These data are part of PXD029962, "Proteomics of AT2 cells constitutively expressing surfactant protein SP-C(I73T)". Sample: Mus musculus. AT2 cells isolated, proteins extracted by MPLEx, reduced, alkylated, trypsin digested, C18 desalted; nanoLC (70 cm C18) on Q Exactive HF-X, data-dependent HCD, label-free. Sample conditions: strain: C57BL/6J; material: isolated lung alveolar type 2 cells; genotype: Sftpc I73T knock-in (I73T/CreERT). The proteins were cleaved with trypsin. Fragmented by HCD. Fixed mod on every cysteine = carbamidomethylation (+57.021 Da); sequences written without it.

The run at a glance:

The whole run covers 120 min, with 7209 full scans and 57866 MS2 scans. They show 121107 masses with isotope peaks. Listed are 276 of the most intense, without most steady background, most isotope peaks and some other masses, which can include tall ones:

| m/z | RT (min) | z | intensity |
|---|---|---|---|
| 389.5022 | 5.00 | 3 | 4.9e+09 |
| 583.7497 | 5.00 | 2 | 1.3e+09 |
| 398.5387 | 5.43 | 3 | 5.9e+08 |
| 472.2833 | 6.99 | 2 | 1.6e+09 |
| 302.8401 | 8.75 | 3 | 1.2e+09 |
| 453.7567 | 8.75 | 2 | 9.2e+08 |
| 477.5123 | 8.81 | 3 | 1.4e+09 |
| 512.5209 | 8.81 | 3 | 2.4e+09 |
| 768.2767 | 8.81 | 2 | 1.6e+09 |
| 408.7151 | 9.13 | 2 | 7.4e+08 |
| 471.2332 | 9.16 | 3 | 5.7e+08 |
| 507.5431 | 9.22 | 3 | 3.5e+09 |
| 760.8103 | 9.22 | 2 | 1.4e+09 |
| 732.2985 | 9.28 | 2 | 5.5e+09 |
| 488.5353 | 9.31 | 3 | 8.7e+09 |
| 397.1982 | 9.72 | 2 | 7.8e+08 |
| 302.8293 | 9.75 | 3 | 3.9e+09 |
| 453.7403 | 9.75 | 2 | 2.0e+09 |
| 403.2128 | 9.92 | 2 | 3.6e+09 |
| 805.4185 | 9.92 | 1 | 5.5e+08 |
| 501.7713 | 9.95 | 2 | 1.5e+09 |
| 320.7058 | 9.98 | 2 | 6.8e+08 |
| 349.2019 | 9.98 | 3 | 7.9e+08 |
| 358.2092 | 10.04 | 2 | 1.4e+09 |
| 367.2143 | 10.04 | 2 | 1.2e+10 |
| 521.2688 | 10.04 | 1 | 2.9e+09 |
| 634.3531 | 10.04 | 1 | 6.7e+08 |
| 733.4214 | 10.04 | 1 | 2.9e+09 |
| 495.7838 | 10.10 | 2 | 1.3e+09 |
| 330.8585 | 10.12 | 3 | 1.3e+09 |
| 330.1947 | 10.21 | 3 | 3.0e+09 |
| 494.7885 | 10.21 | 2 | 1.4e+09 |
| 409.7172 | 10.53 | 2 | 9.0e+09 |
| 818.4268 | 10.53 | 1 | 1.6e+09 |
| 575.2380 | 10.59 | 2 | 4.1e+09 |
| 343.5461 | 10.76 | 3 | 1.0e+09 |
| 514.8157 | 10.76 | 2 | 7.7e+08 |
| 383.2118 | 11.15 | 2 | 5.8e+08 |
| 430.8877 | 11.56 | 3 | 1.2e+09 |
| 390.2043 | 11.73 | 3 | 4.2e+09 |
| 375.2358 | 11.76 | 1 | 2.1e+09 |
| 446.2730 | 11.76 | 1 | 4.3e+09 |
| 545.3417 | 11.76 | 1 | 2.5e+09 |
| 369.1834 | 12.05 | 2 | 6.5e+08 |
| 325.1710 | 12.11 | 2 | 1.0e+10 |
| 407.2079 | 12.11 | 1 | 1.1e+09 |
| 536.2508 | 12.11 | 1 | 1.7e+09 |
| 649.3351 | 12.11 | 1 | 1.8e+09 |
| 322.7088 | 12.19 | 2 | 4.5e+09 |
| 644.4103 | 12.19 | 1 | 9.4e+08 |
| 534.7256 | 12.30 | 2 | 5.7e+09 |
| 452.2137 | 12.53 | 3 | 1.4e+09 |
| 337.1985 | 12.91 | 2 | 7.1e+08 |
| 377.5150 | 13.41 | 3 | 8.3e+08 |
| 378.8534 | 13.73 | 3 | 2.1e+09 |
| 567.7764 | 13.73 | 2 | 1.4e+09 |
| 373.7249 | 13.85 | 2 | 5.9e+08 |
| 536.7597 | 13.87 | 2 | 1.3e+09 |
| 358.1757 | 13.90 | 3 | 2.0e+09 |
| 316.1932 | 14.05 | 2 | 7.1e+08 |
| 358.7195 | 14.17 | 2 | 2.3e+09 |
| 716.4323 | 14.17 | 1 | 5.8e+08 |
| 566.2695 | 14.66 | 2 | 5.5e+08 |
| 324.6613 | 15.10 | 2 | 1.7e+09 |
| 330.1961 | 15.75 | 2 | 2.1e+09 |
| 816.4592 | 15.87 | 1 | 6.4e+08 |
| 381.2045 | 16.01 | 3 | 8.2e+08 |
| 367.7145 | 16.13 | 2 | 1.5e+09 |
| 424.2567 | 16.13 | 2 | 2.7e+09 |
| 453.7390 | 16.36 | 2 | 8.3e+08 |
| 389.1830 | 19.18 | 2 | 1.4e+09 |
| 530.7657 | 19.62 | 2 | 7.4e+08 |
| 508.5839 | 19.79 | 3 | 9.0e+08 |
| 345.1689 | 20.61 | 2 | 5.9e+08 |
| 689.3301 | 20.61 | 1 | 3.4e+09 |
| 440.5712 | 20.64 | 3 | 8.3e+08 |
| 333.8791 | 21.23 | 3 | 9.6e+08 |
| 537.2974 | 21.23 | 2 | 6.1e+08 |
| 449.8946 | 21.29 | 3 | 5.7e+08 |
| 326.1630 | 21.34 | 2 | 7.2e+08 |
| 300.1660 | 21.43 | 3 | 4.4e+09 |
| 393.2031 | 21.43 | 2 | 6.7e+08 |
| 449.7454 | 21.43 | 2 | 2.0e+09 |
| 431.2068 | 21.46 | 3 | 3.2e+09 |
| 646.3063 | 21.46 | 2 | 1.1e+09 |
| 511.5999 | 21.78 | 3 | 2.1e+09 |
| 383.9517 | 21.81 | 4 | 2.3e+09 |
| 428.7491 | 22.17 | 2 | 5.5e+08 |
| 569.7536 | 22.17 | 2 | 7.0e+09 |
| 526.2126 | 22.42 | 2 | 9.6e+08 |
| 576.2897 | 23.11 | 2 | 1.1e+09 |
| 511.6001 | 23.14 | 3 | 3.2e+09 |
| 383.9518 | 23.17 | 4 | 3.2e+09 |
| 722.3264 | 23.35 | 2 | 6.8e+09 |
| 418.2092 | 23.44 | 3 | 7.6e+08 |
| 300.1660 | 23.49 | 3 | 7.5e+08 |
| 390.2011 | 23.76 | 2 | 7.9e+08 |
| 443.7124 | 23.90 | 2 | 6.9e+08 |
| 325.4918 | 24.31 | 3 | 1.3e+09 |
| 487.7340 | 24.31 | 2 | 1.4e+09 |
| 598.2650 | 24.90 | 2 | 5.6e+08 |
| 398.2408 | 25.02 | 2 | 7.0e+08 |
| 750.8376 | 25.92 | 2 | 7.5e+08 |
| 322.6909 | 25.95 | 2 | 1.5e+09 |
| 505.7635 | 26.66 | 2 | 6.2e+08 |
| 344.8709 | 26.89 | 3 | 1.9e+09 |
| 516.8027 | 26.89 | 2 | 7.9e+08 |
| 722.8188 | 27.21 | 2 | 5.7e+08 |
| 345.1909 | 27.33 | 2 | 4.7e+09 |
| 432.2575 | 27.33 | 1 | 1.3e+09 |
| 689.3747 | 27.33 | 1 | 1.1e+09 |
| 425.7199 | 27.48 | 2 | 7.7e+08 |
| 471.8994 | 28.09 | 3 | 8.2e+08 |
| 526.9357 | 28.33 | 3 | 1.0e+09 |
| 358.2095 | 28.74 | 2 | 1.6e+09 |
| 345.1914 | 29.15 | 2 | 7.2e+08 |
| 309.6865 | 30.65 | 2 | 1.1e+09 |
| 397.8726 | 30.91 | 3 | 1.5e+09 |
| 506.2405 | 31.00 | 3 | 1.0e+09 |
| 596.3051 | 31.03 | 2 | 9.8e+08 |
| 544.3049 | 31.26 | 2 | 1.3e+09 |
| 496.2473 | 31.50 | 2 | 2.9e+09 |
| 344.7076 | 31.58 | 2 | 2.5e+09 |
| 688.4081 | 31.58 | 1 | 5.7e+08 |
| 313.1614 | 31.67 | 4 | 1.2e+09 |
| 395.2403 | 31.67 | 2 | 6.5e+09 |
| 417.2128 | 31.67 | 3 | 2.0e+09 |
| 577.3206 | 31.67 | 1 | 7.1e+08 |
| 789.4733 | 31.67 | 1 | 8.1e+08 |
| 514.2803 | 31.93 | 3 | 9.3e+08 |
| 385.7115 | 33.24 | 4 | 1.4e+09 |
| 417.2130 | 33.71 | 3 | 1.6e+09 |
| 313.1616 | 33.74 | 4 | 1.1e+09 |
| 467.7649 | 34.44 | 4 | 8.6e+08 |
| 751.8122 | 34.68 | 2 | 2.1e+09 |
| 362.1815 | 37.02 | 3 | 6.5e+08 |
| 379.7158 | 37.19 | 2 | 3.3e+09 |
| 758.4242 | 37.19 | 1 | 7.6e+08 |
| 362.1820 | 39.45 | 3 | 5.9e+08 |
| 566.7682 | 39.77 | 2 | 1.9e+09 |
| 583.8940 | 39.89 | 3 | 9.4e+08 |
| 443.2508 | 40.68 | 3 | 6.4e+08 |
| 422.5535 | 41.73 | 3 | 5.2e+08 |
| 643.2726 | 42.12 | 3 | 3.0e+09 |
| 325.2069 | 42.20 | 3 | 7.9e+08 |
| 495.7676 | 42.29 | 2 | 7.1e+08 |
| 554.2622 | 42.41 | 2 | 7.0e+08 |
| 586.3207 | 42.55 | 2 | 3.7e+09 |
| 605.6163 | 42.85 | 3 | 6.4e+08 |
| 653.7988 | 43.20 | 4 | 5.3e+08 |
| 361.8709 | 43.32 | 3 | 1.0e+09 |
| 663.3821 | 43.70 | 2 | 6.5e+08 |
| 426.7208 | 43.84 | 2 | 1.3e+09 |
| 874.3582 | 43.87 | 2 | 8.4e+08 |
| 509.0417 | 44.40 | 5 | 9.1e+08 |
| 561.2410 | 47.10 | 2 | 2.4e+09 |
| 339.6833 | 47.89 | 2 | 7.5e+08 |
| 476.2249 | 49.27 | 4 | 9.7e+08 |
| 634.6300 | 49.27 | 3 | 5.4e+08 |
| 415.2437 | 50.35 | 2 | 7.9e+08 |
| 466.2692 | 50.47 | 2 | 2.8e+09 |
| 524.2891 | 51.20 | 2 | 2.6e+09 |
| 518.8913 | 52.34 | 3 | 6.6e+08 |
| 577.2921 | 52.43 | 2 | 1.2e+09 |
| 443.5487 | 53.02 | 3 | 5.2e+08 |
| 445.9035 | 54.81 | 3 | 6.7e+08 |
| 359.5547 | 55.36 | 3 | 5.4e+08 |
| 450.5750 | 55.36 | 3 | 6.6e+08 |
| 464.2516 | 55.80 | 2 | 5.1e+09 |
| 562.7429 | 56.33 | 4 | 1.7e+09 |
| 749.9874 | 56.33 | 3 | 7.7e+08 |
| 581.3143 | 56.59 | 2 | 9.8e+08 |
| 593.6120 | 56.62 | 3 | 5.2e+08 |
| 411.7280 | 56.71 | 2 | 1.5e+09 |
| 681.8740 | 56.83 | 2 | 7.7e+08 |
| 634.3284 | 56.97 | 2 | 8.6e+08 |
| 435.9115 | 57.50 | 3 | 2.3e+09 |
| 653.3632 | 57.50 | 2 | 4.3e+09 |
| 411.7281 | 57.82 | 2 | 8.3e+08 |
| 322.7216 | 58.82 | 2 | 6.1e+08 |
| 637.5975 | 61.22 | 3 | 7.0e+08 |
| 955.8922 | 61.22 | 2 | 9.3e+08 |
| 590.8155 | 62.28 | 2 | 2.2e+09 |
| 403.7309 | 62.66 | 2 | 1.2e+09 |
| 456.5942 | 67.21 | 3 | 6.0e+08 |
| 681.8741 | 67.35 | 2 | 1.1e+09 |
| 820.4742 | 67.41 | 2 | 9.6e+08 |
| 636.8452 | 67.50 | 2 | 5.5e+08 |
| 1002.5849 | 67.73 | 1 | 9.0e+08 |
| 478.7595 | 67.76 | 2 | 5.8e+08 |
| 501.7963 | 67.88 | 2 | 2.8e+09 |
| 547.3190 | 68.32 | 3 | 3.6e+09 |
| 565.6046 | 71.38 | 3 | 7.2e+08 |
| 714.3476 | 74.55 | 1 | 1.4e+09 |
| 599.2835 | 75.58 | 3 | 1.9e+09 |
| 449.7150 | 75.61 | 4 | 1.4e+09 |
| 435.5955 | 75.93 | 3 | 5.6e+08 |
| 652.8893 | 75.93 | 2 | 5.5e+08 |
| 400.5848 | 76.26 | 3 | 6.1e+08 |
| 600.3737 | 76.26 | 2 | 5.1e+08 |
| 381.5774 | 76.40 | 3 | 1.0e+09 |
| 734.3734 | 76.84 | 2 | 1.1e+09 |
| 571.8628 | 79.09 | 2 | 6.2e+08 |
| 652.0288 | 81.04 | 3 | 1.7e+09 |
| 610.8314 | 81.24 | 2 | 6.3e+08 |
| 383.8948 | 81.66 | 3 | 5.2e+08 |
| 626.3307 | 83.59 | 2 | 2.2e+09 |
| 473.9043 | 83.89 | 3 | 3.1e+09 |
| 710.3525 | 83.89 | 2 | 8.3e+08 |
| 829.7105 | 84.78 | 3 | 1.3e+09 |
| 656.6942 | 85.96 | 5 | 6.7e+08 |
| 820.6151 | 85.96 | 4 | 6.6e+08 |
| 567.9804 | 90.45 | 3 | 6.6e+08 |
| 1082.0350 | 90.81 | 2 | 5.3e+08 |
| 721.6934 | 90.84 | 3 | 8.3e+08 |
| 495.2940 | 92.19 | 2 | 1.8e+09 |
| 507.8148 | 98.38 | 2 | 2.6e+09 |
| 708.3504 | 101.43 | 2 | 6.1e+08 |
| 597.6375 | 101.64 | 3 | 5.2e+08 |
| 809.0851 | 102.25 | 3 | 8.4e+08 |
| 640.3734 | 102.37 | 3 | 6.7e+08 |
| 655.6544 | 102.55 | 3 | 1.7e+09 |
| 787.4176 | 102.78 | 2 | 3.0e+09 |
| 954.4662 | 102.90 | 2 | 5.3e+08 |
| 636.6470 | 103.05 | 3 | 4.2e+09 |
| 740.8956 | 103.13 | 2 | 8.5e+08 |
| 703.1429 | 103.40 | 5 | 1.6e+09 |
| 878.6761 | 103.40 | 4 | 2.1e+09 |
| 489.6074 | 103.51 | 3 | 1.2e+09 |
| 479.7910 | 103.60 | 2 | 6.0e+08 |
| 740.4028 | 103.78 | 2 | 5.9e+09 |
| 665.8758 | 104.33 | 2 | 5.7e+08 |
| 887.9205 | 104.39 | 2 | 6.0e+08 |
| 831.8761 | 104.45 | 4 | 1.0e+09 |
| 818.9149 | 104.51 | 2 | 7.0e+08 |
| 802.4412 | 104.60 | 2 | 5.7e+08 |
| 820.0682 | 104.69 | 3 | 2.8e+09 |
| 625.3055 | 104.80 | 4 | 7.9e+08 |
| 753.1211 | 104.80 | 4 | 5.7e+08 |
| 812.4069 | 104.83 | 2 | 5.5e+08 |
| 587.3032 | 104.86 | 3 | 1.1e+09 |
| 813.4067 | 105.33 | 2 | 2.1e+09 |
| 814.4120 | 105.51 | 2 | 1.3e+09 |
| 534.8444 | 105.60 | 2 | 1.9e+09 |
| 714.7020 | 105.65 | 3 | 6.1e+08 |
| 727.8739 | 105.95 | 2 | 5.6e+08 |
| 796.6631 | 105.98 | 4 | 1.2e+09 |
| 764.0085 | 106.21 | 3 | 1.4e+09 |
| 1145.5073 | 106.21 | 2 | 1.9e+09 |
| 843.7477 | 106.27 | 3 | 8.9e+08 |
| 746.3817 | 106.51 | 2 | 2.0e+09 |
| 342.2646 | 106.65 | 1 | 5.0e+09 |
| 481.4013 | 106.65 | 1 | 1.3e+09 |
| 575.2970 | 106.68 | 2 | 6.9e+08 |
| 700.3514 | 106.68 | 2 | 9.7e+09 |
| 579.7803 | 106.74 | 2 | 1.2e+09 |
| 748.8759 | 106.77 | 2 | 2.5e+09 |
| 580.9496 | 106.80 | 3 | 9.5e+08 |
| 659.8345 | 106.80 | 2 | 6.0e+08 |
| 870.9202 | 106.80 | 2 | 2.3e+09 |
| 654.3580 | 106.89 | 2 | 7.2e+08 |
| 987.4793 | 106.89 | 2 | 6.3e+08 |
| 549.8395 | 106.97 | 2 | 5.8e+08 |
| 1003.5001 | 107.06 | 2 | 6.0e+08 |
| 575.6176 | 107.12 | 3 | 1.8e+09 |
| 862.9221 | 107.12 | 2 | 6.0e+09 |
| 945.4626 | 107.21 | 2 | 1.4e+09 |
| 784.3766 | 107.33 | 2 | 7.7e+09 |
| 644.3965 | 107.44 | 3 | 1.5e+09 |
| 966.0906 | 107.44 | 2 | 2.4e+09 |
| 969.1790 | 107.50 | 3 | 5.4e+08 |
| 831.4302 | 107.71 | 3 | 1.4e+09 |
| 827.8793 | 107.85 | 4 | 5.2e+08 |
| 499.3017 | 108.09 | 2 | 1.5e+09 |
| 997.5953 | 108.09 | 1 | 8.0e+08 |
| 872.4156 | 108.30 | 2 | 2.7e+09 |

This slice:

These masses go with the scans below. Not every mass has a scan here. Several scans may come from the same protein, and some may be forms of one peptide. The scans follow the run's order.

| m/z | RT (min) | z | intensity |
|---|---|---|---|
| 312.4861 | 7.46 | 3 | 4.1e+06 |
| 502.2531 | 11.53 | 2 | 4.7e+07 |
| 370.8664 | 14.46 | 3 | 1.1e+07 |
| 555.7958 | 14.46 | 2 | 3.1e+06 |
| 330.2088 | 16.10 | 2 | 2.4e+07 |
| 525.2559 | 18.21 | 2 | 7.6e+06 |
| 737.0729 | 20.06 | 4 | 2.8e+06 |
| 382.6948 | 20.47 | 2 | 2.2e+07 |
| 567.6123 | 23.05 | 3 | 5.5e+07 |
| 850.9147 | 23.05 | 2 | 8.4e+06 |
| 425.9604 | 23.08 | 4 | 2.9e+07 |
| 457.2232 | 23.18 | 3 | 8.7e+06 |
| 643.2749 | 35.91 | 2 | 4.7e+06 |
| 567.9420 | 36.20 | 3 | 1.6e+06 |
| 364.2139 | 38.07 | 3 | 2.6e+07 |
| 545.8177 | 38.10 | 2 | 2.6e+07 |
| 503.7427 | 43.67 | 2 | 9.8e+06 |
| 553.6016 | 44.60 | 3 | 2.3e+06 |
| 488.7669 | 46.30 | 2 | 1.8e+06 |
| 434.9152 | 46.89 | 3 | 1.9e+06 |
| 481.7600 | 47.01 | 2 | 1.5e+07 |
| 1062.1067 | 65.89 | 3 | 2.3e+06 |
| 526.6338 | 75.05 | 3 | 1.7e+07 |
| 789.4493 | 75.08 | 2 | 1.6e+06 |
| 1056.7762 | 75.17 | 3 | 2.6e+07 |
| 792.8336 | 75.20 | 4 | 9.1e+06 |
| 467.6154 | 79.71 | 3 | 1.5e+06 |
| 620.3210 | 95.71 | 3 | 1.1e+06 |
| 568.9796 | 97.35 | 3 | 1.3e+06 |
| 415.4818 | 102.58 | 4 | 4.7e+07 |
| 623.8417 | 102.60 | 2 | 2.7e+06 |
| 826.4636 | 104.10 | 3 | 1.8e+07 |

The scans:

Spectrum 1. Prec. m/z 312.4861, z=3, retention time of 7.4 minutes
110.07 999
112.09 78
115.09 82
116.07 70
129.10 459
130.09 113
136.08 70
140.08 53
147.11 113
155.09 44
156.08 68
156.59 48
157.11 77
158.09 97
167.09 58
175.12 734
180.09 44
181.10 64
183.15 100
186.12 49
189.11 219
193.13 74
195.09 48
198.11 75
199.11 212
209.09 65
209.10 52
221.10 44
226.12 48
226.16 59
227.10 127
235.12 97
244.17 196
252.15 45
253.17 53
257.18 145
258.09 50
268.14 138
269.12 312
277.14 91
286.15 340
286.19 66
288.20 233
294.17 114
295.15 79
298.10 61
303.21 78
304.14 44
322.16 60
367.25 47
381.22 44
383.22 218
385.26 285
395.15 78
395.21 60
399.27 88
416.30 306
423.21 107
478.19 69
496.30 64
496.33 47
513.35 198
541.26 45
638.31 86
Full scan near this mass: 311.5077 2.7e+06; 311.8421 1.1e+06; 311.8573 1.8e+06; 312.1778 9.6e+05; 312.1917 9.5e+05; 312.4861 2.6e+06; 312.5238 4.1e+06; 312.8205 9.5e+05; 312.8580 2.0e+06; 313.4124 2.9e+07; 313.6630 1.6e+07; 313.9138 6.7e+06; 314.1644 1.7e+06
What each peak is:
H immonium 110.07
y1-H2O 129.10
y2 244.17
y1 147.11
y1-NH3 130.09
y5 638.31
y2-H2O 226.16
y4 541.26
y3 381.22
Top hit: APEPCHPK - 99%
From: Cornifin-A (Sprr1a, Q62266) (or a close relative)

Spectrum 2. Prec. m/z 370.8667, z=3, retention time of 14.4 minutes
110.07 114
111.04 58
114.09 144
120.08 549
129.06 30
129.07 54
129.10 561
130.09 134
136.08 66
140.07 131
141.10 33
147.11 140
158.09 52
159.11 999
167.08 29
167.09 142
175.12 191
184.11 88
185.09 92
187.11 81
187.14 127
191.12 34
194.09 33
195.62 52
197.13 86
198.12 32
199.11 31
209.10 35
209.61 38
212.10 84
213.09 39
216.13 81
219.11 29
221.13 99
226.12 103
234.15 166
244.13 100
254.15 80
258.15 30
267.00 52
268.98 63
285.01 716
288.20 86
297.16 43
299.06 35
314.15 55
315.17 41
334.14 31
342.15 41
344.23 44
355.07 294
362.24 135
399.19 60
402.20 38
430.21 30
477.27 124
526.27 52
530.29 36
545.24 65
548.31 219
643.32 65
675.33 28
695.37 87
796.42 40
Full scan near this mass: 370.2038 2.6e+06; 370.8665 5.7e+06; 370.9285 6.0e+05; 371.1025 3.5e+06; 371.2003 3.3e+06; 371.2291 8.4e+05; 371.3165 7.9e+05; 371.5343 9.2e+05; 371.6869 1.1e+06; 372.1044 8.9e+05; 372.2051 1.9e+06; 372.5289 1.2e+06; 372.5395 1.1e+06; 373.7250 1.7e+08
What each peak is:
a2 159.11
y1-H2O 129.10
F immonium 120.08
y5 548.31
y2 234.15
y1 147.11
y3 362.24
y1-NH3 130.09
y4 477.27
DK internal 244.13
y6 695.37
y2-H2O 216.13
b2 187.11
b4-NH3 399.19
y3-H2O 344.23
b3-H2O 297.16
b3 315.17
y7 796.42
ADKS internal 402.20
y5-H2O 530.29
FA-CO internal 191.12
FAD internal 334.14
FA internal 219.11
Top hit: SVQTFADKSK - 99%
From: Isoform 2 of F-actin-capping protein subunit beta (Capzb, P47757-2) (or a close relative)

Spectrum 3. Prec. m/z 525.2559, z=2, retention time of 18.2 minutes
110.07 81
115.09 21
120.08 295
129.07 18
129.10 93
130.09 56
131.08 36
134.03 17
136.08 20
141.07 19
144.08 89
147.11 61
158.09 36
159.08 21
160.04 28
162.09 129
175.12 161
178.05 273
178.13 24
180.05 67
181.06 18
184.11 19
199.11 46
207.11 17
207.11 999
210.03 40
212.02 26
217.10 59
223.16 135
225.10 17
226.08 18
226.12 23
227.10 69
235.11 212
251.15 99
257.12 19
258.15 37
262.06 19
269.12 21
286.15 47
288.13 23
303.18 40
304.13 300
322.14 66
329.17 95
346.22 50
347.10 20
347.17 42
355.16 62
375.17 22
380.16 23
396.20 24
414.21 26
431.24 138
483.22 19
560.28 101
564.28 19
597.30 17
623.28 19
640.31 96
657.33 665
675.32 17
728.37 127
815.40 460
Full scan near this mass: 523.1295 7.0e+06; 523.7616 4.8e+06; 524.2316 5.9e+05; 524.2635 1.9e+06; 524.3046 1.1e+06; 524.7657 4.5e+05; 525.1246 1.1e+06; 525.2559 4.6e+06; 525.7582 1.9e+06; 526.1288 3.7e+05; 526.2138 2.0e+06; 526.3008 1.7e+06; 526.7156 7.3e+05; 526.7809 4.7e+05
What each peak is:
a2 207.11
y5 657.33
y7 815.40
b3-H2O 304.13
F immonium 120.08
b2 235.11
y1 175.12
y3 431.24
y6 728.37
y4 560.28
y5-NH3 640.31
y5 2+ 329.17
PE internal 227.10
b3 322.14
PEQ internal 355.16
b2-H2O 217.10
y2-NH3 286.15
PE-CO internal 199.11
y2 303.18
y1-NH3 158.09
SA-CO internal 131.08
y3-NH3 414.21
b4-H2O 375.17
SA internal 159.08
QQ internal 257.12
PEQQ internal 483.22
SA-H2O internal 141.07
Top hit: SFSAPEQQR - 99%
From: Catalase (Cat, P24270)

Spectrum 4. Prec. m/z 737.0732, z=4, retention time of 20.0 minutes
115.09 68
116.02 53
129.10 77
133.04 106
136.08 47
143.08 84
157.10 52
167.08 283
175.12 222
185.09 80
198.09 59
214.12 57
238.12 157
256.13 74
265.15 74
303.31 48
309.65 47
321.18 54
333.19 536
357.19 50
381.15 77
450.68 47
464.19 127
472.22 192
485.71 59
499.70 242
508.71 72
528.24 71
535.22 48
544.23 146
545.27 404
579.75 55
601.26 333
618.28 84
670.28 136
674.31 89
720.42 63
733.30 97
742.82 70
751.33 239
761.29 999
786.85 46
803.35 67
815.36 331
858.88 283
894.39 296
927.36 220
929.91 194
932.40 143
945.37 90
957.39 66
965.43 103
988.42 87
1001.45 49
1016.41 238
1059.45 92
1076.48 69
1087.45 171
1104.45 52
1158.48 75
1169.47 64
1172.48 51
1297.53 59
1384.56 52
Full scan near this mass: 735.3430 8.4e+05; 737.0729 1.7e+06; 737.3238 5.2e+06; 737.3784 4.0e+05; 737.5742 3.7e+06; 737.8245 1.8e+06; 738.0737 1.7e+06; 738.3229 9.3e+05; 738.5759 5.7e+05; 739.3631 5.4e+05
What each peak is:
b6 761.29
y3 333.19
y5 545.27
b5 601.26
y16 2+ 815.36
y18 2+ 894.39
PS-H2O internal 167.08
y17 2+ 858.88
b9-H2O 2+ 499.70
y14 2+ 751.33
b9 1016.41
y1 175.12
b8-H2O 927.36
y19 2+ 929.91
b4 472.22
b10 1087.45
PSA-H2O internal 238.12
b10 2+ 544.23
y8 932.40
b8-H2O 2+ 464.19
C(cam) immonium 133.04
y20 2+ 965.43
a6 733.30
a10 1059.45
b8 945.37
y6 674.31
a9 988.42
AA internal 143.08
PS internal 185.09
b6 2+ 381.15
b11 1158.48
PSA internal 256.13
b9 2+ 508.71
y5-NH3 528.24
y14-NH3 2+ 742.82
AA-CO internal 115.09
y7 803.35
AAA internal 214.12
b11 2+ 579.75
PS-CO internal 157.10
y10 1104.45
b3 357.19
b10-H2O 2+ 535.22
y15 2+ 786.85
Top hit: RAEDECPSAAAASGAPGSRGDEEEPDSAR - 99%
From: PRKC apoptosis WT1 regulator protein (Pawr, Q925B0)

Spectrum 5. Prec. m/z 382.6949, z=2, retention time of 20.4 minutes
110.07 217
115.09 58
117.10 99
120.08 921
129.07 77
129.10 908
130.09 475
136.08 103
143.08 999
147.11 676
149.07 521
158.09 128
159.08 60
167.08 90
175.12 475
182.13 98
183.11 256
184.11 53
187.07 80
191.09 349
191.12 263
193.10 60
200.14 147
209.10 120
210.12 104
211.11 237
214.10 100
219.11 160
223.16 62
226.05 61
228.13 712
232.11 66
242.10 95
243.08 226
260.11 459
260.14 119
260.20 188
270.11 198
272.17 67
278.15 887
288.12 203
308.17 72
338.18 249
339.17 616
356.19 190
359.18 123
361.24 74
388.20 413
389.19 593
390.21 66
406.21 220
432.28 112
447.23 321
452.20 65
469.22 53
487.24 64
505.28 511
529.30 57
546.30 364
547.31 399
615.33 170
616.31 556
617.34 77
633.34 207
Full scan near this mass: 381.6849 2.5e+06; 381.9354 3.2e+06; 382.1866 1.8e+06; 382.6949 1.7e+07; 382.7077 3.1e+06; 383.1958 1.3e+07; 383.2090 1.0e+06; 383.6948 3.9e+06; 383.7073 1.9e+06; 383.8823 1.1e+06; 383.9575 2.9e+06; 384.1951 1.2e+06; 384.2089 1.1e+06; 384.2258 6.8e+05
What each peak is: none
Top hit: no confident match

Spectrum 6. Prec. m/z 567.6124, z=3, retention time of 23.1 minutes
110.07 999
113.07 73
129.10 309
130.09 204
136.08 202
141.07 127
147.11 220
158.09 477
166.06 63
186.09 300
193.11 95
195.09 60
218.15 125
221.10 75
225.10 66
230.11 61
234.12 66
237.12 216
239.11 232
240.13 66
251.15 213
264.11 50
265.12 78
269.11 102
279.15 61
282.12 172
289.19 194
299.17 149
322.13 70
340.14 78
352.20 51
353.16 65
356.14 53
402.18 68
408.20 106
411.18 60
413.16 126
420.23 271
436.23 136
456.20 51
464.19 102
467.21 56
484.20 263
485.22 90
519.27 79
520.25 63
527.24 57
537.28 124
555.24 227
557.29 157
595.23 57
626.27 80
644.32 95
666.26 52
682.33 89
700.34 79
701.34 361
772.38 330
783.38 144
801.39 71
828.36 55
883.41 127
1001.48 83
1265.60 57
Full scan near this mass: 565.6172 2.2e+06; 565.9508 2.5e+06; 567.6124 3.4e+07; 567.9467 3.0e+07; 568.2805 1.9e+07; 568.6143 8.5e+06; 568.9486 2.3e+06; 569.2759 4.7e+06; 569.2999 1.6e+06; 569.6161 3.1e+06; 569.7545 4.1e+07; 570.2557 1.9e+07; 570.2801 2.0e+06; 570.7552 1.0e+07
What each peak is:
H immonium 110.07
a2 158.09
y7 701.34
y8 772.38
y1-H2O 129.10
b2 186.09
y4 420.23
HT internal 239.11
y1 147.11
TY-CO internal 237.12
IH internal 251.15
y1-NH3 130.09
Y immonium 136.08
y3 289.19
GSH internal 282.12
y5 557.29
b3 299.17
b7-H2O 783.38
b4 436.23
y9-NH3 883.41
GSHM internal 413.16
y2 218.15
b5 537.28
HM internal 269.11
y6 644.32
b6-H2O 682.33
y10 1001.48
b5-H2O 519.27
b6 700.34
HMA internal 340.14
TY internal 265.12
HT-H2O internal 221.10
b7 801.39
HTY internal 402.18
SH internal 225.10
AGSH internal 353.16
b5-NH3 520.25
y5 2+ 279.15
TQ internal 230.11
HMAA internal 411.18
y12 1265.60
SHM internal 356.14
IHT internal 352.20
GSH-H2O internal 264.11
Top hit: NAIHTYTQAGSHMAAK - 99%
From: Catalase (Cat, P24270)

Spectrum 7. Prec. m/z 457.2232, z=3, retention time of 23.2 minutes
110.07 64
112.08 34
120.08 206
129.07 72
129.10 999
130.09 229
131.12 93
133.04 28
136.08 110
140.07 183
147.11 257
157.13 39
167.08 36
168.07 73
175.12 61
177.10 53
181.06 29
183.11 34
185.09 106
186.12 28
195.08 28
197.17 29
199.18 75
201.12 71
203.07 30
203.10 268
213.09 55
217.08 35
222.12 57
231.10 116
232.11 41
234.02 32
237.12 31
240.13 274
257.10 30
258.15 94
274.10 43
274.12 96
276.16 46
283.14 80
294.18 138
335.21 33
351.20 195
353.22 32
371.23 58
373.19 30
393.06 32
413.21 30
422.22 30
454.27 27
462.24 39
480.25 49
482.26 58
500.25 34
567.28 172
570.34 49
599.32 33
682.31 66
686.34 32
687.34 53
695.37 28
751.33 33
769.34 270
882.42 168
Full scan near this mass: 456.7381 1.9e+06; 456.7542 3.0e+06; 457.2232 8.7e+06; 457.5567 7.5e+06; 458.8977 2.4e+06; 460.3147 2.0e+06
What each peak is:
y1-H2O 129.10
y7 769.34
a2 203.10
y1 147.11
y1-NH3 130.09
F immonium 120.08
y3 351.20
y5 567.28
y8 882.42
y2 294.18
b2 231.10
y6 682.31
EKI internal 371.23
b2-H2O 213.09
y4 480.25
SEG internal 274.10
y4-NH3 2+ 232.11
y4-H2O 462.24
y7-H2O 751.33
EKI-H2O internal 353.22
Top hit: TEEKISDSEGFK - 99%
From: Splicing factor, proline- and glutamine-rich (Sfpq, Q8VIJ6)

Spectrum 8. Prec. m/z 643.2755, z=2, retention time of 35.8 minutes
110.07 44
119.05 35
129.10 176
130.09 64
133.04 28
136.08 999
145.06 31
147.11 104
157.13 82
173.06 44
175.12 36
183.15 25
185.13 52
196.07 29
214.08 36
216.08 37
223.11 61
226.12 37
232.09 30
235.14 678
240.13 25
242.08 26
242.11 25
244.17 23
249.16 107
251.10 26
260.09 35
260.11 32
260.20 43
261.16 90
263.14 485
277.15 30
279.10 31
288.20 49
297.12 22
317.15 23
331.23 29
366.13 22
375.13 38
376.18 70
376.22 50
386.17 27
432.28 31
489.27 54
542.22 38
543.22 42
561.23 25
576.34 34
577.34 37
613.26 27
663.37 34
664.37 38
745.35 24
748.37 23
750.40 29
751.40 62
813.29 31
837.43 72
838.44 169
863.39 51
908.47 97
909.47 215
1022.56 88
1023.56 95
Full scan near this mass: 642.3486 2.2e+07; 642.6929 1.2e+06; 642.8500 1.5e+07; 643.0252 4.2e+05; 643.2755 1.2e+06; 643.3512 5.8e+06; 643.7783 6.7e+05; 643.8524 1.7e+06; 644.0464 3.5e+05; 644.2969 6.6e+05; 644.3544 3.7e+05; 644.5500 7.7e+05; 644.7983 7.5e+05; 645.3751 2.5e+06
What each peak is:
Y immonium 136.08
y1-H2O 129.10
y1 147.11
y2 261.16
y3 376.18
y1-NH3 130.09
y4 489.27
y7 863.39
b2 173.06
DMQ internal 375.13
b3 260.09
a2 145.06
a3 232.09
b3-H2O 242.08
y6 748.37
SYD internal 366.13
Top hit: DGSYDMQIDNK - 99%
From: Methylcrotonoyl-CoA carboxylase subunit alpha, mitochondrial (Mccc1, Q99MR8)

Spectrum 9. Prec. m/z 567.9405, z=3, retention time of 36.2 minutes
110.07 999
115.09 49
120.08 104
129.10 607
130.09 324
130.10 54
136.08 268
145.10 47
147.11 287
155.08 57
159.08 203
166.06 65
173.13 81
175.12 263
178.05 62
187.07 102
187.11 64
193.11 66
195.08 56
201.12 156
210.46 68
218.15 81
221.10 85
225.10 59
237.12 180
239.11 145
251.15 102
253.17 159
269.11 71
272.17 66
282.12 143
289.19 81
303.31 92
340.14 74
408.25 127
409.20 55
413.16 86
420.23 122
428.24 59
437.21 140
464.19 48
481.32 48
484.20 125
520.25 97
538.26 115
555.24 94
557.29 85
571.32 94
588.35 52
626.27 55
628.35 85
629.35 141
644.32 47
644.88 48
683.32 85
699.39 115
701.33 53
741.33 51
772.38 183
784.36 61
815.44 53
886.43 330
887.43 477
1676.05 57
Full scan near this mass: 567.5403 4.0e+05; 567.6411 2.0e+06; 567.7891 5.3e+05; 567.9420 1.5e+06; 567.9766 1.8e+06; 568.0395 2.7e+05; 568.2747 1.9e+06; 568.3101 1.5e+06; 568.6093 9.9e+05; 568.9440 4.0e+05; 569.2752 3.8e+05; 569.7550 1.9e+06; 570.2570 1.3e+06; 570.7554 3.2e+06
Against scan 6, this peptide measures about 0.98 Da heavier. Shared peaks include scan 6's y1, y2, y3, y4, y5, y6 and y8. Shifted by that mass: scan 6's b2 to 187.07, b4 to 437.21, b5 to 538.26, b6 to 701.33.
What each peak is:
H immonium 110.07
y1-H2O 129.10
y1-NH3 130.09
y1 147.11
Y immonium 136.08
a2 159.08
y8 772.38
y2-NH3 201.12
HT internal 239.11
GSH internal 282.12
b4 437.21
y4 420.23
b5 538.26
IH internal 251.15
b2 187.07
b5-H2O 520.25
GSHM internal 413.16
b6-H2O 683.32
HT-H2O internal 221.10
y5 557.29
y2 218.15
y3 289.19
HMA internal 340.14
HM internal 269.11
b7-H2O 784.36
SH internal 225.10
b6 701.33
y3 2+ 145.10
y6 644.32
Top hit: N(+0.98)AIHTYTQAGSHMAAK - 98%
From: Catalase (Cat, P24270)

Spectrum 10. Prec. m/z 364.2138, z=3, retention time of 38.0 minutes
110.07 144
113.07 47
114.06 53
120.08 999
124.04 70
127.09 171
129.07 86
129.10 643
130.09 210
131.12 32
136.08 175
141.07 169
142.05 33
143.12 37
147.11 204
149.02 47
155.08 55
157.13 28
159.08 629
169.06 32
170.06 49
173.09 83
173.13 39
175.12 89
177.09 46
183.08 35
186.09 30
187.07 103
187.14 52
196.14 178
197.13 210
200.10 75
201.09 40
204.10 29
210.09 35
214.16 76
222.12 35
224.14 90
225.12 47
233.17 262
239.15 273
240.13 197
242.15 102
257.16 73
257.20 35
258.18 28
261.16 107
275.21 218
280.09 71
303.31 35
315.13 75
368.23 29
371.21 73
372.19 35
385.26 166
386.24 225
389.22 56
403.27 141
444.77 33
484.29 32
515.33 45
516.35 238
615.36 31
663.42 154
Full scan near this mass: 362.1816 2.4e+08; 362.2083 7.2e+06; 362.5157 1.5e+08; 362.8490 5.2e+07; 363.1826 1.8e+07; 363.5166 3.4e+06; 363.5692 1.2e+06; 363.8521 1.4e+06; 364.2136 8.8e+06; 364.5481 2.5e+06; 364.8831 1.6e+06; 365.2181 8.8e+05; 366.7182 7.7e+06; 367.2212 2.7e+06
What each peak is:
F immonium 120.08
y1-H2O 129.10
a2 159.08
LF-CO internal 233.17
y4 516.35
y3-NH3 386.24
y2 275.21
y1-NH3 130.09
y1 147.11
y3-H2O 385.26
y5 663.42
y3 403.27
LF internal 261.16
b2 187.07
QL internal 242.15
QL-CO internal 214.16
b3 315.13
AQ internal 200.10
QK internal 257.16
QLF internal 389.22
y2-H2O 257.20
b2-H2O 169.06
y2-NH3 258.18
Top hit: DAQLFIQKK - 99%
From: Catalase (Cat, P24270)

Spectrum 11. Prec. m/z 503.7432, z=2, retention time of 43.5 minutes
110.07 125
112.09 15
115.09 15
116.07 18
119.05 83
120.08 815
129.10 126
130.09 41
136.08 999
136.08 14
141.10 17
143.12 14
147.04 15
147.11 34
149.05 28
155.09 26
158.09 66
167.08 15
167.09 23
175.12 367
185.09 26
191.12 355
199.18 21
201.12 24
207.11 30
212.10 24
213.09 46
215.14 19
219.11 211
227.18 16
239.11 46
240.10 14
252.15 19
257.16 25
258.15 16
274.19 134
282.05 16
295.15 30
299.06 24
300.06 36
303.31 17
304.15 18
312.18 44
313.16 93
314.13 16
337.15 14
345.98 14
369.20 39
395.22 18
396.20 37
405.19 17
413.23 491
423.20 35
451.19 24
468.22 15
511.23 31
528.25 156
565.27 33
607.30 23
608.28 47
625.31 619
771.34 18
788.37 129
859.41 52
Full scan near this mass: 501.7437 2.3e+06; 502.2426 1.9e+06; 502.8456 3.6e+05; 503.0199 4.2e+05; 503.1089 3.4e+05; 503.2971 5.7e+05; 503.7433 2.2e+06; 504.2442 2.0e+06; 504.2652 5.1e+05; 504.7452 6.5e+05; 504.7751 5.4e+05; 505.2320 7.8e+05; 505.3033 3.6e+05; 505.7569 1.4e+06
What each peak is:
Y immonium 136.08
F immonium 120.08
y5 625.31
y3 413.23
y1 175.12
a2 191.12
b2 219.11
y4 528.25
y6 788.37
H immonium 110.07
y5 2+ 313.16
y1-NH3 158.09
y7 859.41
y5-NH3 608.28
PD internal 213.09
TH internal 239.11
y2 312.18
y3-NH3 396.20
y4-NH3 511.23
y2-NH3 295.15
PD-CO internal 185.09
PDTH internal 451.19
y5-H2O 607.30
y3-H2O 395.22
y5-H2O 2+ 304.15
y6-NH3 771.34
PDT internal 314.13
R-NH3 immonium 112.09
Top hit: FAYPDTHR - 99%
From: Catalase (Cat, P24270)

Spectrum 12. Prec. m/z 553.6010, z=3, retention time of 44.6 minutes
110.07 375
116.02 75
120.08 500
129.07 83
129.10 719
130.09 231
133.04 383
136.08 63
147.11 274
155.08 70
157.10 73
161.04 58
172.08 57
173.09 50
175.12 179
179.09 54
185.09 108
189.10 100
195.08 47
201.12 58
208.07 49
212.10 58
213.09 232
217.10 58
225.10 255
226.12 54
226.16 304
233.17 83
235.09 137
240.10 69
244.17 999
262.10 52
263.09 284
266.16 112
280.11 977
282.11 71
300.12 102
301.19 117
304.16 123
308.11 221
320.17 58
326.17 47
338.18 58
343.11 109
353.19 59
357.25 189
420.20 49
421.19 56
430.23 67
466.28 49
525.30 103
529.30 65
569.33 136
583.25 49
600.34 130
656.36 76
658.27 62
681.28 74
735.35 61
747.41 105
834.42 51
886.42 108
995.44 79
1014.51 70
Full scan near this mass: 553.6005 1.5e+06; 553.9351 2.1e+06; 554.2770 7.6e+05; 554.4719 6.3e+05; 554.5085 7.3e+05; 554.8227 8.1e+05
What each peak is: none
Top hit: unassigned

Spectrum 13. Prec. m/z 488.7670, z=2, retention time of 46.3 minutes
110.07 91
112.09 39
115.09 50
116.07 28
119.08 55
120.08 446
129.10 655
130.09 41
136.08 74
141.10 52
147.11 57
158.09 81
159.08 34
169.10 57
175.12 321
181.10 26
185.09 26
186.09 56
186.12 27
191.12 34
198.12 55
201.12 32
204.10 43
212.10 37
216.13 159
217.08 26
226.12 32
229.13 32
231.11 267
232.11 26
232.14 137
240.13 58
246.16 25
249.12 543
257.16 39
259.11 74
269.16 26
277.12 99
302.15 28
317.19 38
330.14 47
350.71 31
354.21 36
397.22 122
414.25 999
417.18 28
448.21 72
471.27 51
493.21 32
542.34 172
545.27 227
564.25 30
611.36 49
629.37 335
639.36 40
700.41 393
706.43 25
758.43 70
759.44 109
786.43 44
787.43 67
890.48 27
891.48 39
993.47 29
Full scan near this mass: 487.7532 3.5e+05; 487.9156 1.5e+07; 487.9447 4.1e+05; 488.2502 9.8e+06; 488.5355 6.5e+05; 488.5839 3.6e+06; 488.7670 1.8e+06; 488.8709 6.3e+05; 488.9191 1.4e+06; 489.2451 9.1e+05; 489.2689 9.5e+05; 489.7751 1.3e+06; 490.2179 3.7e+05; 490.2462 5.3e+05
What each peak is:
y4 414.25
a2 249.12
F immonium 120.08
y7 700.41
y6 629.37
y1 175.12
b5-H2O 545.27
y5 542.34
SK internal 216.13
y4-NH3 397.22
b2 277.12
y1-NH3 158.09
b2-H2O 259.11
PAA internal 240.13
PA internal 169.10
SK-H2O internal 198.12
PA-CO internal 141.10
y6-H2O 611.36
b3-H2O 330.14
R-NH3 immonium 112.09
y3 317.19
AS internal 159.08
y2-NH3 229.13
y7 2+ 350.71
b4-H2O 417.18
y2 246.16
Top hit: EFASKPAAR - 99%
From: Splicing factor, proline- and glutamine-rich (Sfpq, Q8VIJ6)

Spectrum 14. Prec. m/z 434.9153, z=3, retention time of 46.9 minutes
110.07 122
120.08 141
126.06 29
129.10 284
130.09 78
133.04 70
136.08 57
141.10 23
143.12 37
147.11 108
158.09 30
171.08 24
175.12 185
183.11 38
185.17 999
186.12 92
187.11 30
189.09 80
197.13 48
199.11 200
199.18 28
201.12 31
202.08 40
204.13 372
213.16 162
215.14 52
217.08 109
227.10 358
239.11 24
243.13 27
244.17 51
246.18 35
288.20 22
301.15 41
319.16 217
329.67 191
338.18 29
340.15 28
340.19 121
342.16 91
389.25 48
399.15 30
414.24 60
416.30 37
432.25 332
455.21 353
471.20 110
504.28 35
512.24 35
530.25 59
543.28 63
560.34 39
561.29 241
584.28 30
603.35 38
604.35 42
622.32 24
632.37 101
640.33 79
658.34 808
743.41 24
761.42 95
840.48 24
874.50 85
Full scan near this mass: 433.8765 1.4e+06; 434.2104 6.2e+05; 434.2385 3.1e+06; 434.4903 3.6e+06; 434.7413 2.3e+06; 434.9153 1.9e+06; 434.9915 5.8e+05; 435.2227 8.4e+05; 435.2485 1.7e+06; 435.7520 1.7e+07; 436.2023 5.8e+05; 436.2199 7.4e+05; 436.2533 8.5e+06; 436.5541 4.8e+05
What each peak is:
a2 185.17
y1 175.12
b2 213.16
y5 632.37
y6 761.42
y7 874.50
y3 416.30
y1-NH3 158.09
y6-H2O 743.41
y2 288.20
Top hit: LVSELESEKIR - 99%
From: Dynein axonemal heavy chain 11 (Dnah11, E9Q7N9)

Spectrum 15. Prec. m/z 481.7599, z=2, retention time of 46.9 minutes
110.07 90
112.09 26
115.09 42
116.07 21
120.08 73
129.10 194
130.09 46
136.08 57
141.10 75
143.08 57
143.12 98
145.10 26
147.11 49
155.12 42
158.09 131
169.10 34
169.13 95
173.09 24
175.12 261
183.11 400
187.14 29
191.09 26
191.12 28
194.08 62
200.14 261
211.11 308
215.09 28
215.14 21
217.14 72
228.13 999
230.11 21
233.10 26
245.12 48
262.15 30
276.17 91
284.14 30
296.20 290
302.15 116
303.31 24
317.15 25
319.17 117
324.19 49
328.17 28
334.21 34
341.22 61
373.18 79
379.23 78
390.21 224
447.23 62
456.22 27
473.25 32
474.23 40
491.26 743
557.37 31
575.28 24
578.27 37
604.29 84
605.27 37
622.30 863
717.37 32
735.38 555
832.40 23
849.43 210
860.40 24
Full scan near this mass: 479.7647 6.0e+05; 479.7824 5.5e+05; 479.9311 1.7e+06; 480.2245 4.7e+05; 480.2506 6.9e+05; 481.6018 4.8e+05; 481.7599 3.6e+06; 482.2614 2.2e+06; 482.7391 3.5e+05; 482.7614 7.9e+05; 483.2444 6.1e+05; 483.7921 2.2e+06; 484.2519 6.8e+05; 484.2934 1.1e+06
What each peak is:
b2 228.13
y6 622.30
y5 491.26
y7 735.38
b2-NH3 211.11
a2 200.14
y1 175.12
y4 390.21
y8 849.43
y1-NH3 158.09
y3 319.17
y3-NH3 302.15
y6-H2O 604.29
y4-NH3 373.18
b3 341.22
b3-NH3 324.19
y2-NH3 245.12
y5-NH3 474.23
y6-NH3 605.27
y7-H2O 717.37
precursor-NH3 2+ 473.25
y2 262.15
MT-H2O internal 215.09
MT internal 233.10
TA-CO internal 145.10
R-NH3 immonium 112.09
TAGS internal 317.15
TA internal 173.09
y8-NH3 832.40
TAG internal 230.11
Top hit: LNIMTAGSR - 99%
From: Catalase (Cat, P24270)

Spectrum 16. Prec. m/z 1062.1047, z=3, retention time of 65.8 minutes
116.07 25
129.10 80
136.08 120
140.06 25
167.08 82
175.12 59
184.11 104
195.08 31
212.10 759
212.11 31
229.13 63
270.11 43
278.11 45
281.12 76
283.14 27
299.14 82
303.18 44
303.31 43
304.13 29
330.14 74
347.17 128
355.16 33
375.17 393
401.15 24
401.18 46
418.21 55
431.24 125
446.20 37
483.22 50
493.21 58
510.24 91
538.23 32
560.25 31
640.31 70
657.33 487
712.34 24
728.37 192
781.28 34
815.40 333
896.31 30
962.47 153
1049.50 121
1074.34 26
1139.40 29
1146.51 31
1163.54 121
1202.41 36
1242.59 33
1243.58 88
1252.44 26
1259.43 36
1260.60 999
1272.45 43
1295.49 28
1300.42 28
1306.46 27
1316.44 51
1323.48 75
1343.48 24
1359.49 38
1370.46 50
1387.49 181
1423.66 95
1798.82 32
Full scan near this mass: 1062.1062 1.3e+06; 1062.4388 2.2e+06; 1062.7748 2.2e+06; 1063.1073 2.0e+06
Relative to scan 3, this peptide measures about 2134.80 Da heavier. Recurring here: scan 3's y1, y2, y3, y5, y6 and y7.
What each peak is:
y11 1260.60
PN internal 212.10
y5 657.33
PNY internal 375.17
y7 815.40
y6 728.37
b13 1387.49
y8 962.47
y3 431.24
y10 1163.54
y9 1049.50
Y immonium 136.08
PN-CO internal 184.11
y12 1423.66
y11-NH3 1243.58
PNS internal 299.14
PNS-H2O internal 281.12
b13-CH4SO 1323.48
y5-NH3 640.31
y1 175.12
b12 1316.44
b13-NH3 1370.46
PEQQ internal 483.22
NY internal 278.11
y2 303.18
b3 270.11
a13 1359.49
APNY internal 446.20
b11 1259.43
b10 1202.41
b7-CH4SO 781.28
PEQ internal 355.16
y11-H2O 1242.59
PNYY internal 538.23
y10-NH3 1146.51
b8-CH4SO 896.31
APN internal 283.14
b12-CH4SO 1252.44
b9 1074.34
y12 2+ 712.34
b4 401.15
Top hit: DGPMCM(+15.99)HDNQGGAPNYYPNSFSAPEQQR - 95%
From: Catalase (Cat, P24270)

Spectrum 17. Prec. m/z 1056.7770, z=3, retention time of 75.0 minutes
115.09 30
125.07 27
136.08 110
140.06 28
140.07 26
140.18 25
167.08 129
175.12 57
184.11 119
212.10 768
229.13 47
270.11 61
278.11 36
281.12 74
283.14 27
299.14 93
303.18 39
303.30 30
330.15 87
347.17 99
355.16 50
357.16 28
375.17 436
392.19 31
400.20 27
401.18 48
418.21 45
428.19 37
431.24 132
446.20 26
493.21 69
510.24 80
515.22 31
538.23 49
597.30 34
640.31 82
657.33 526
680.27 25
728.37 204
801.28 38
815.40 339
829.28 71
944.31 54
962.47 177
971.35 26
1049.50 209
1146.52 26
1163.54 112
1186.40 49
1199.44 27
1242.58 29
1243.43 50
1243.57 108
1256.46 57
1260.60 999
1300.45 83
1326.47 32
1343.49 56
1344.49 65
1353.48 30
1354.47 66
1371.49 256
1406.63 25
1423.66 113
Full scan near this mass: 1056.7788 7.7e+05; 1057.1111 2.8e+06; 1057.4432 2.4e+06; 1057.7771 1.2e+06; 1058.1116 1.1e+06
Against scan 16, the neutral mass is about 15.98 Da lighter. Recurring here: scan 16's y5, y6, y7, y8, y9, y10, y11 and y12. Moved by the same mass: that scan's b10 to 1186.40, b11 to 1243.43, b12 to 1300.45, b13 to 1371.49.
What each peak is:
y11 1260.60
PN internal 212.10
y5 657.33
PNY internal 375.17
y7 815.40
b13 1371.49
y9 1049.50
y6 728.37
y8 962.47
y3 431.24
PN-CO internal 184.11
y12 1423.66
y10 1163.54
Y immonium 136.08
y11-NH3 1243.57
PNS internal 299.14
b12 1300.45
y5-NH3 640.31
PNS-H2O internal 281.12
b7 829.28
b13-NH3 1354.47
a13 isotope 1344.49
b3 270.11
y1 175.12
a13 1343.49
b8 944.31
PEQ internal 355.16
b11 1243.43
PNYY internal 538.23
b10 1186.40
y2 303.18
a7 801.28
NY internal 278.11
b13-H2O 1353.48
y11-H2O 1242.58
APN internal 283.14
y10-NH3 1146.52
APNY internal 446.20
y12-NH3 1406.63
Top hit: DGPMCMHDNQGGAPNYYPNSFSAPEQQR - 99%
From: Catalase (Cat, P24270)

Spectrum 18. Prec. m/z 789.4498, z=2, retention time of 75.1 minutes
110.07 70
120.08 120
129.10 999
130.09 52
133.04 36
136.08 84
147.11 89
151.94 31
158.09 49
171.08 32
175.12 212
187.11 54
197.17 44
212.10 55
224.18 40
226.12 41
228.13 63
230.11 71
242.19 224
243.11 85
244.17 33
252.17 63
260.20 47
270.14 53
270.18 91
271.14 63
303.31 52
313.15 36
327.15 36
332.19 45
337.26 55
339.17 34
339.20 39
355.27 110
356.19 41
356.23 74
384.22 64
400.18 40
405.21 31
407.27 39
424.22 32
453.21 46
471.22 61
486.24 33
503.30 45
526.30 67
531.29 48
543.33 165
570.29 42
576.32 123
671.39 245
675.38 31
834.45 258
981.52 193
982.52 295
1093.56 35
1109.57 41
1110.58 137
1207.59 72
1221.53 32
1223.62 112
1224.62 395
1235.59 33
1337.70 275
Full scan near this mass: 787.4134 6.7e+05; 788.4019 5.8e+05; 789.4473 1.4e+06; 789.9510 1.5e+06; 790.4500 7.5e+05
What each peak is:
y8 834.45
y7 671.39
b2 242.19
y1 175.12
y9 981.52
y5 543.33
F immonium 120.08
y11 1223.62
b3 355.27
Y immonium 136.08
KIN internal 356.23
y5-NH3 526.30
b3-H2O 337.26
APT internal 270.14
y1-NH3 158.09
y10 1109.57
GAP internal 226.12
INQ internal 356.19
b2-H2O 224.18
Top hit: LKINQFYGAPTAVR - 98%
From: Acetyl-coenzyme A synthetase 2-like, mitochondrial (Acss1, Q99NB1)

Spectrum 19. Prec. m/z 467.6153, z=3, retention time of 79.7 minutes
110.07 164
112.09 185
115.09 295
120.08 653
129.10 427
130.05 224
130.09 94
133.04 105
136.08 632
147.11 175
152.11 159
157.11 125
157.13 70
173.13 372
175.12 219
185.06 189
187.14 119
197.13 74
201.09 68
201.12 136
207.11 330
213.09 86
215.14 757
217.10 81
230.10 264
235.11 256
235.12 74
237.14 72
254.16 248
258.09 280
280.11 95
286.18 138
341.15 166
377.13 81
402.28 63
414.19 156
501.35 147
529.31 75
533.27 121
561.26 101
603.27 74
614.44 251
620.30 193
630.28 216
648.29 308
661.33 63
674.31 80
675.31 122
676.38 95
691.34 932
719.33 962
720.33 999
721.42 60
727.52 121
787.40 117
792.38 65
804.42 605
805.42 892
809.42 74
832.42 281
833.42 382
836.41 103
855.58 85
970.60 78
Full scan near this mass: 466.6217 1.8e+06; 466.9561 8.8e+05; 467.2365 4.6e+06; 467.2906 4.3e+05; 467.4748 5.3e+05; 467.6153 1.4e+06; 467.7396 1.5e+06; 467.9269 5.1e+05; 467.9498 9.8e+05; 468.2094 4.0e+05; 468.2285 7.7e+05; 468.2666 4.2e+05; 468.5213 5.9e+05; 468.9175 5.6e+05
What each peak is:
Y immonium 136.08
a2 207.11
b2 235.11
y5 614.44
y1 175.12
R-NH3 immonium 112.09
y4 501.35
y1-H2O 157.11
y6 727.52
b7 787.40
y7 855.58
b2-H2O 217.10
b6 674.31
y8 970.60
y3 402.28
Top hit: YAVPDQILVVKR - 99%
From: Acetyl-coenzyme A synthetase 2-like, mitochondrial (Acss1, Q99NB1)

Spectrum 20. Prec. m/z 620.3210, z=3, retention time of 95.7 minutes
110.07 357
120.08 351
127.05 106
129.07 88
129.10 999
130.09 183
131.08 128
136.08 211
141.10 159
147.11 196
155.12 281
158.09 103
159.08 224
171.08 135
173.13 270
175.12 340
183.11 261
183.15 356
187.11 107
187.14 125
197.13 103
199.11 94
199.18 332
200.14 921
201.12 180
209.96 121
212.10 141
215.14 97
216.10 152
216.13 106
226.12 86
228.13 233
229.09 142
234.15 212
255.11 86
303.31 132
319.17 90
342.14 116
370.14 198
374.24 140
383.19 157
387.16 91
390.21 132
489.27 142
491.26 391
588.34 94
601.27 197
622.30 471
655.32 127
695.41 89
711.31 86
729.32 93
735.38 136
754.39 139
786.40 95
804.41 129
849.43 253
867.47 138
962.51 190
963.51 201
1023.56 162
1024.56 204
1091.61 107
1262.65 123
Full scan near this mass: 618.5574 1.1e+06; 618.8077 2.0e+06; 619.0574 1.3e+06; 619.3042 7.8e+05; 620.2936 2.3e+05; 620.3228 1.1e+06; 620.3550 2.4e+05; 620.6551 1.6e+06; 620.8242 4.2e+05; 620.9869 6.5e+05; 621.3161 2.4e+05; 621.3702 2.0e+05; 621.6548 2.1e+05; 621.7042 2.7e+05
Relative to scan 15, the neutral mass is about 896.44 Da heavier. The peaks in common include scan 15's y1, y3, y4, y5, y6, y7 and y8.
What each peak is:
y6 622.30
y5 491.26
y1 175.12
y8 849.43
b2 159.08
y9 isotope 963.51
b5-NH3 370.14
y9 962.51
PIGD internal 383.19
b3 216.10
GGN internal 229.09
y7 735.38
y4 390.21
a2 131.08
y12 1262.65
y1-NH3 158.09
b5 387.16
y3 319.17
b4-H2O 255.11
Top hit: TGGGNPIGDKLNIMTAGSR - 99%
From: Catalase (Cat, P24270)

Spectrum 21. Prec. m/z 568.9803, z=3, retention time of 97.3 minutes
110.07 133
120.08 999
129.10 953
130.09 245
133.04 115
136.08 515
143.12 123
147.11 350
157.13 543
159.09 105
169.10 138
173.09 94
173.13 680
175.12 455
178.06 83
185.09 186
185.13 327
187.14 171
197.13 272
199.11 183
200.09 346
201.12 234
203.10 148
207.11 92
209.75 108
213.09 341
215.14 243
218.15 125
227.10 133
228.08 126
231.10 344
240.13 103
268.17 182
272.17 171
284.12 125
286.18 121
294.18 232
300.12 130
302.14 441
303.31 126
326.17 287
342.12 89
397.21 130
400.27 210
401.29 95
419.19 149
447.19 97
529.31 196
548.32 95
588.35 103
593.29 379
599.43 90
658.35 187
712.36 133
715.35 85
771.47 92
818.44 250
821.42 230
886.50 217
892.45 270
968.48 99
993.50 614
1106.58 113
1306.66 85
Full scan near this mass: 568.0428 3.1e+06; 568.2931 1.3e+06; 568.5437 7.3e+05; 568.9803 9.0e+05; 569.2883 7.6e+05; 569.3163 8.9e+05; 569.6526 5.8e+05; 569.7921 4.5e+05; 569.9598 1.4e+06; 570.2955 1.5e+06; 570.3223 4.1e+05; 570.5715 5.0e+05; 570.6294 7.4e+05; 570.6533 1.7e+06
What each peak is:
y8 993.50
a2 157.13
Y immonium 136.08
y1 175.12
TEA internal 302.14
b2 185.13
y7 892.45
y6 821.42
y3 400.27
y4 529.31
y5 658.35
AIT-H2O internal 268.17
y2 272.17
TEA-H2O internal 284.12
AIT internal 286.18
y9 1106.58
y11 1306.66
Top hit: LAITEAITAYEEKPR - 95%
From: Dynein axonemal heavy chain 11 (Dnah11, E9Q7N9)

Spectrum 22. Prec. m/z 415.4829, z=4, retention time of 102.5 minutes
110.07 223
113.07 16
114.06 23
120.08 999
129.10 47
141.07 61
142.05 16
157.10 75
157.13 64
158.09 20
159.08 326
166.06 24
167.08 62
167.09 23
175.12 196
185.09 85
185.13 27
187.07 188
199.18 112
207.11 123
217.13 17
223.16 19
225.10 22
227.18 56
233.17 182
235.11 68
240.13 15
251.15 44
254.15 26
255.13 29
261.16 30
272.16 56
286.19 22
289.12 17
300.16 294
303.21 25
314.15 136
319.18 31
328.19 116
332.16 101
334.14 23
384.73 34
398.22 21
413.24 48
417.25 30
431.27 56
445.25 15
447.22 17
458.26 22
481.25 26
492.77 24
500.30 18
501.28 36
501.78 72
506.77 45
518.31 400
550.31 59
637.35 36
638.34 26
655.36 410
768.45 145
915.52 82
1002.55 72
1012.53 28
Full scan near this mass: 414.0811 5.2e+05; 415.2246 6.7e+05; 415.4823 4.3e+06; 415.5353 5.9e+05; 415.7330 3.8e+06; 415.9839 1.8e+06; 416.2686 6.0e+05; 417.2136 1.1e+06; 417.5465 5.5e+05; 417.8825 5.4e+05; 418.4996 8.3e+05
What each peak is:
F immonium 120.08
y5 655.36
y4 518.31
a2 159.08
b3 300.16
H immonium 110.07
y1 175.12
b2 187.07
LF-CO internal 233.17
y6 768.45
FPS-H2O internal 314.15
SF-CO internal 207.11
y5 2+ 328.19
IL-CO internal 199.18
FPS internal 332.16
PS internal 185.09
y7 915.52
PS-CO internal 157.10
y8 1002.55
y8 2+ 501.78
SF internal 235.11
AI-CO internal 157.13
PS-H2O internal 167.08
y9 2+ 550.31
y3 431.27
IL internal 227.18
a3 272.16
b4 413.24
IH internal 251.15
y5-H2O 637.35
y4-NH3 501.28
y6 2+ 384.73
y5-H2O 2+ 319.18
LF internal 261.16
AI internal 185.13
HSQK internal 481.25
y5-NH3 638.34
y2 303.21
y8-H2O 2+ 492.77
y2-NH3 286.19
y7 2+ 458.26
HS internal 225.10
FIH internal 398.22
y1-NH3 158.09
IH-CO internal 223.16
y4-H2O 500.30
LFPS internal 445.25
Top hit: DAILFPSFIHSQKR - 50%; else DALLFPSFIHSQKR - 50%
From: Catalase (Cat, P24270)

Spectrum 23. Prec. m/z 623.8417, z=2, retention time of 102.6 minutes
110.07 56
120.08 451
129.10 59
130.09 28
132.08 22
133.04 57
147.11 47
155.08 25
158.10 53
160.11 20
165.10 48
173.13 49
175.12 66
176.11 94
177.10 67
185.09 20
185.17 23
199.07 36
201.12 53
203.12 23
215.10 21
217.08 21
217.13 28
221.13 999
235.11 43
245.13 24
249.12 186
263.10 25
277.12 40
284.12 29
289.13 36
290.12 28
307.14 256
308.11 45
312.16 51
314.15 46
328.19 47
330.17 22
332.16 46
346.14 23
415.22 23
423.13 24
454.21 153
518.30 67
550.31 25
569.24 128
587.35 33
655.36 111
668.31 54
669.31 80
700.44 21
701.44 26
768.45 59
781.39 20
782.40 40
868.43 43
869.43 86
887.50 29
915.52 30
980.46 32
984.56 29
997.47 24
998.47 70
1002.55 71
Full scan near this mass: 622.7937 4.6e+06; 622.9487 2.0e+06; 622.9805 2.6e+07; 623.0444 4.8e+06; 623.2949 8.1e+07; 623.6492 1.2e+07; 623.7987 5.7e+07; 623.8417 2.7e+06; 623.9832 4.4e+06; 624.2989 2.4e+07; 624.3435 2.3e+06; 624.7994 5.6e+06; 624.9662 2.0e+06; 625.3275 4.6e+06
What each peak is:
F immonium 120.08
y5 655.36
y8 1002.55
y4 518.30
y1 175.12
y6 768.45
H immonium 110.07
y5 2+ 328.19
b3-H2O 314.15
b3 332.16
y7 915.52
a2 217.13
y9 2+ 550.31
b2 245.13
Top hit: FPSFIHSQKR - 99%
From: Catalase (Cat, P24270)

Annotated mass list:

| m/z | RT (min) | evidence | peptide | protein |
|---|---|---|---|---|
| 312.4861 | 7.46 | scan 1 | APEPCHPK | Sprr1a (or a close relative) |
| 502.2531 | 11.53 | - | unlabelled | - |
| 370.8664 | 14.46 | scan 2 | SVQTFADKSK | Capzb (or a close relative) |
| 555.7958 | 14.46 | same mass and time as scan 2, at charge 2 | SVQTFADKSK | Capzb (or a close relative) |
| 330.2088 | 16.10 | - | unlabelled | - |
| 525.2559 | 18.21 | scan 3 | SFSAPEQQR | Cat |
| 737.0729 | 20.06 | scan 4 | RAEDECPSAAAASGAPGSRGDEEEPDSAR | Pawr |
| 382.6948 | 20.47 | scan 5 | unlabelled | - |
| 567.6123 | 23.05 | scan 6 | NAIHTYTQAGSHMAAK | Cat |
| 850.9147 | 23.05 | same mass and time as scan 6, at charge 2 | NAIHTYTQAGSHMAAK | Cat |
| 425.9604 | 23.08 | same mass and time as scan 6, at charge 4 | NAIHTYTQAGSHMAAK | Cat |
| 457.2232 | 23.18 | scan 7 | TEEKISDSEGFK | Sfpq |
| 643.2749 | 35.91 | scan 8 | DGSYDMQIDNK | Mccc1 |
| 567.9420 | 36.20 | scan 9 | N(+0.98)AIHTYTQAGSHMAAK | Cat |
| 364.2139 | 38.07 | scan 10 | DAQLFIQKK | Cat |
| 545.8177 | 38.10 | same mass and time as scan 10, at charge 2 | DAQLFIQKK | Cat |
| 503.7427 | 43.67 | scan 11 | FAYPDTHR | Cat |
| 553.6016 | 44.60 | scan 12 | unlabelled | - |
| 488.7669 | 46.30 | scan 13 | EFASKPAAR | Sfpq |
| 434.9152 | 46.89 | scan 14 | LVSELESEKIR | Dnah11 |
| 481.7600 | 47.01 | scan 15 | LNIMTAGSR | Cat |
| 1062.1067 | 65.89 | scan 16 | DGPMCM(+15.99)HDNQGGAPNYYPNSFSAPEQQR | Cat |
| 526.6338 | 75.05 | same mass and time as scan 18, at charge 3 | LKINQFYGAPTAVR | Acss1 |
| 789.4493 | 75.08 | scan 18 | LKINQFYGAPTAVR | Acss1 |
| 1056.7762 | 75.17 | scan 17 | DGPMCMHDNQGGAPNYYPNSFSAPEQQR | Cat |
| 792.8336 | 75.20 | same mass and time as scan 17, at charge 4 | DGPMCMHDNQGGAPNYYPNSFSAPEQQR | Cat |
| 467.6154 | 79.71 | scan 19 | YAVPDQILVVKR | Acss1 |
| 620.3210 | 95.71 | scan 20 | TGGGNPIGDKLNIMTAGSR | Cat |
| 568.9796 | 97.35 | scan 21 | LAITEAITAYEEKPR | Dnah11 |
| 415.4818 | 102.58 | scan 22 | DAILFPSFIHSQKR (I or L uncertain) | Cat |
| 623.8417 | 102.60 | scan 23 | FPSFIHSQKR | Cat |
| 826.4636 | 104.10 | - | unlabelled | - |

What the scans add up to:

- Scans 3, 6, 9, 10, 11, 15, 16, 17, 20, 22 and 23: 9 peptides of Catalase (Cat, P24270). These scans cover residues 29-47, 157-170, 356-363, 389-416, 469-477 and 507-522 of its 527 residues.
- Scans 7 and 13: 2 peptides of Splicing factor, proline- and glutamine-rich (Sfpq, Q8VIJ6). These scans cover residues 260-271 and 409-417 of its 699 residues.
- Scans 14 and 21: 2 peptides of Dynein axonemal heavy chain 11 (Dnah11, E9Q7N9). These scans cover residues 1697-1711 and 3354-3364 of its 4488 residues.
- Scans 18 and 19: 2 peptides of Acetyl-coenzyme A synthetase 2-like, mitochondrial (Acss1, Q99NB1). These scans cover residues 372-385 and 616-627 of its 682 residues.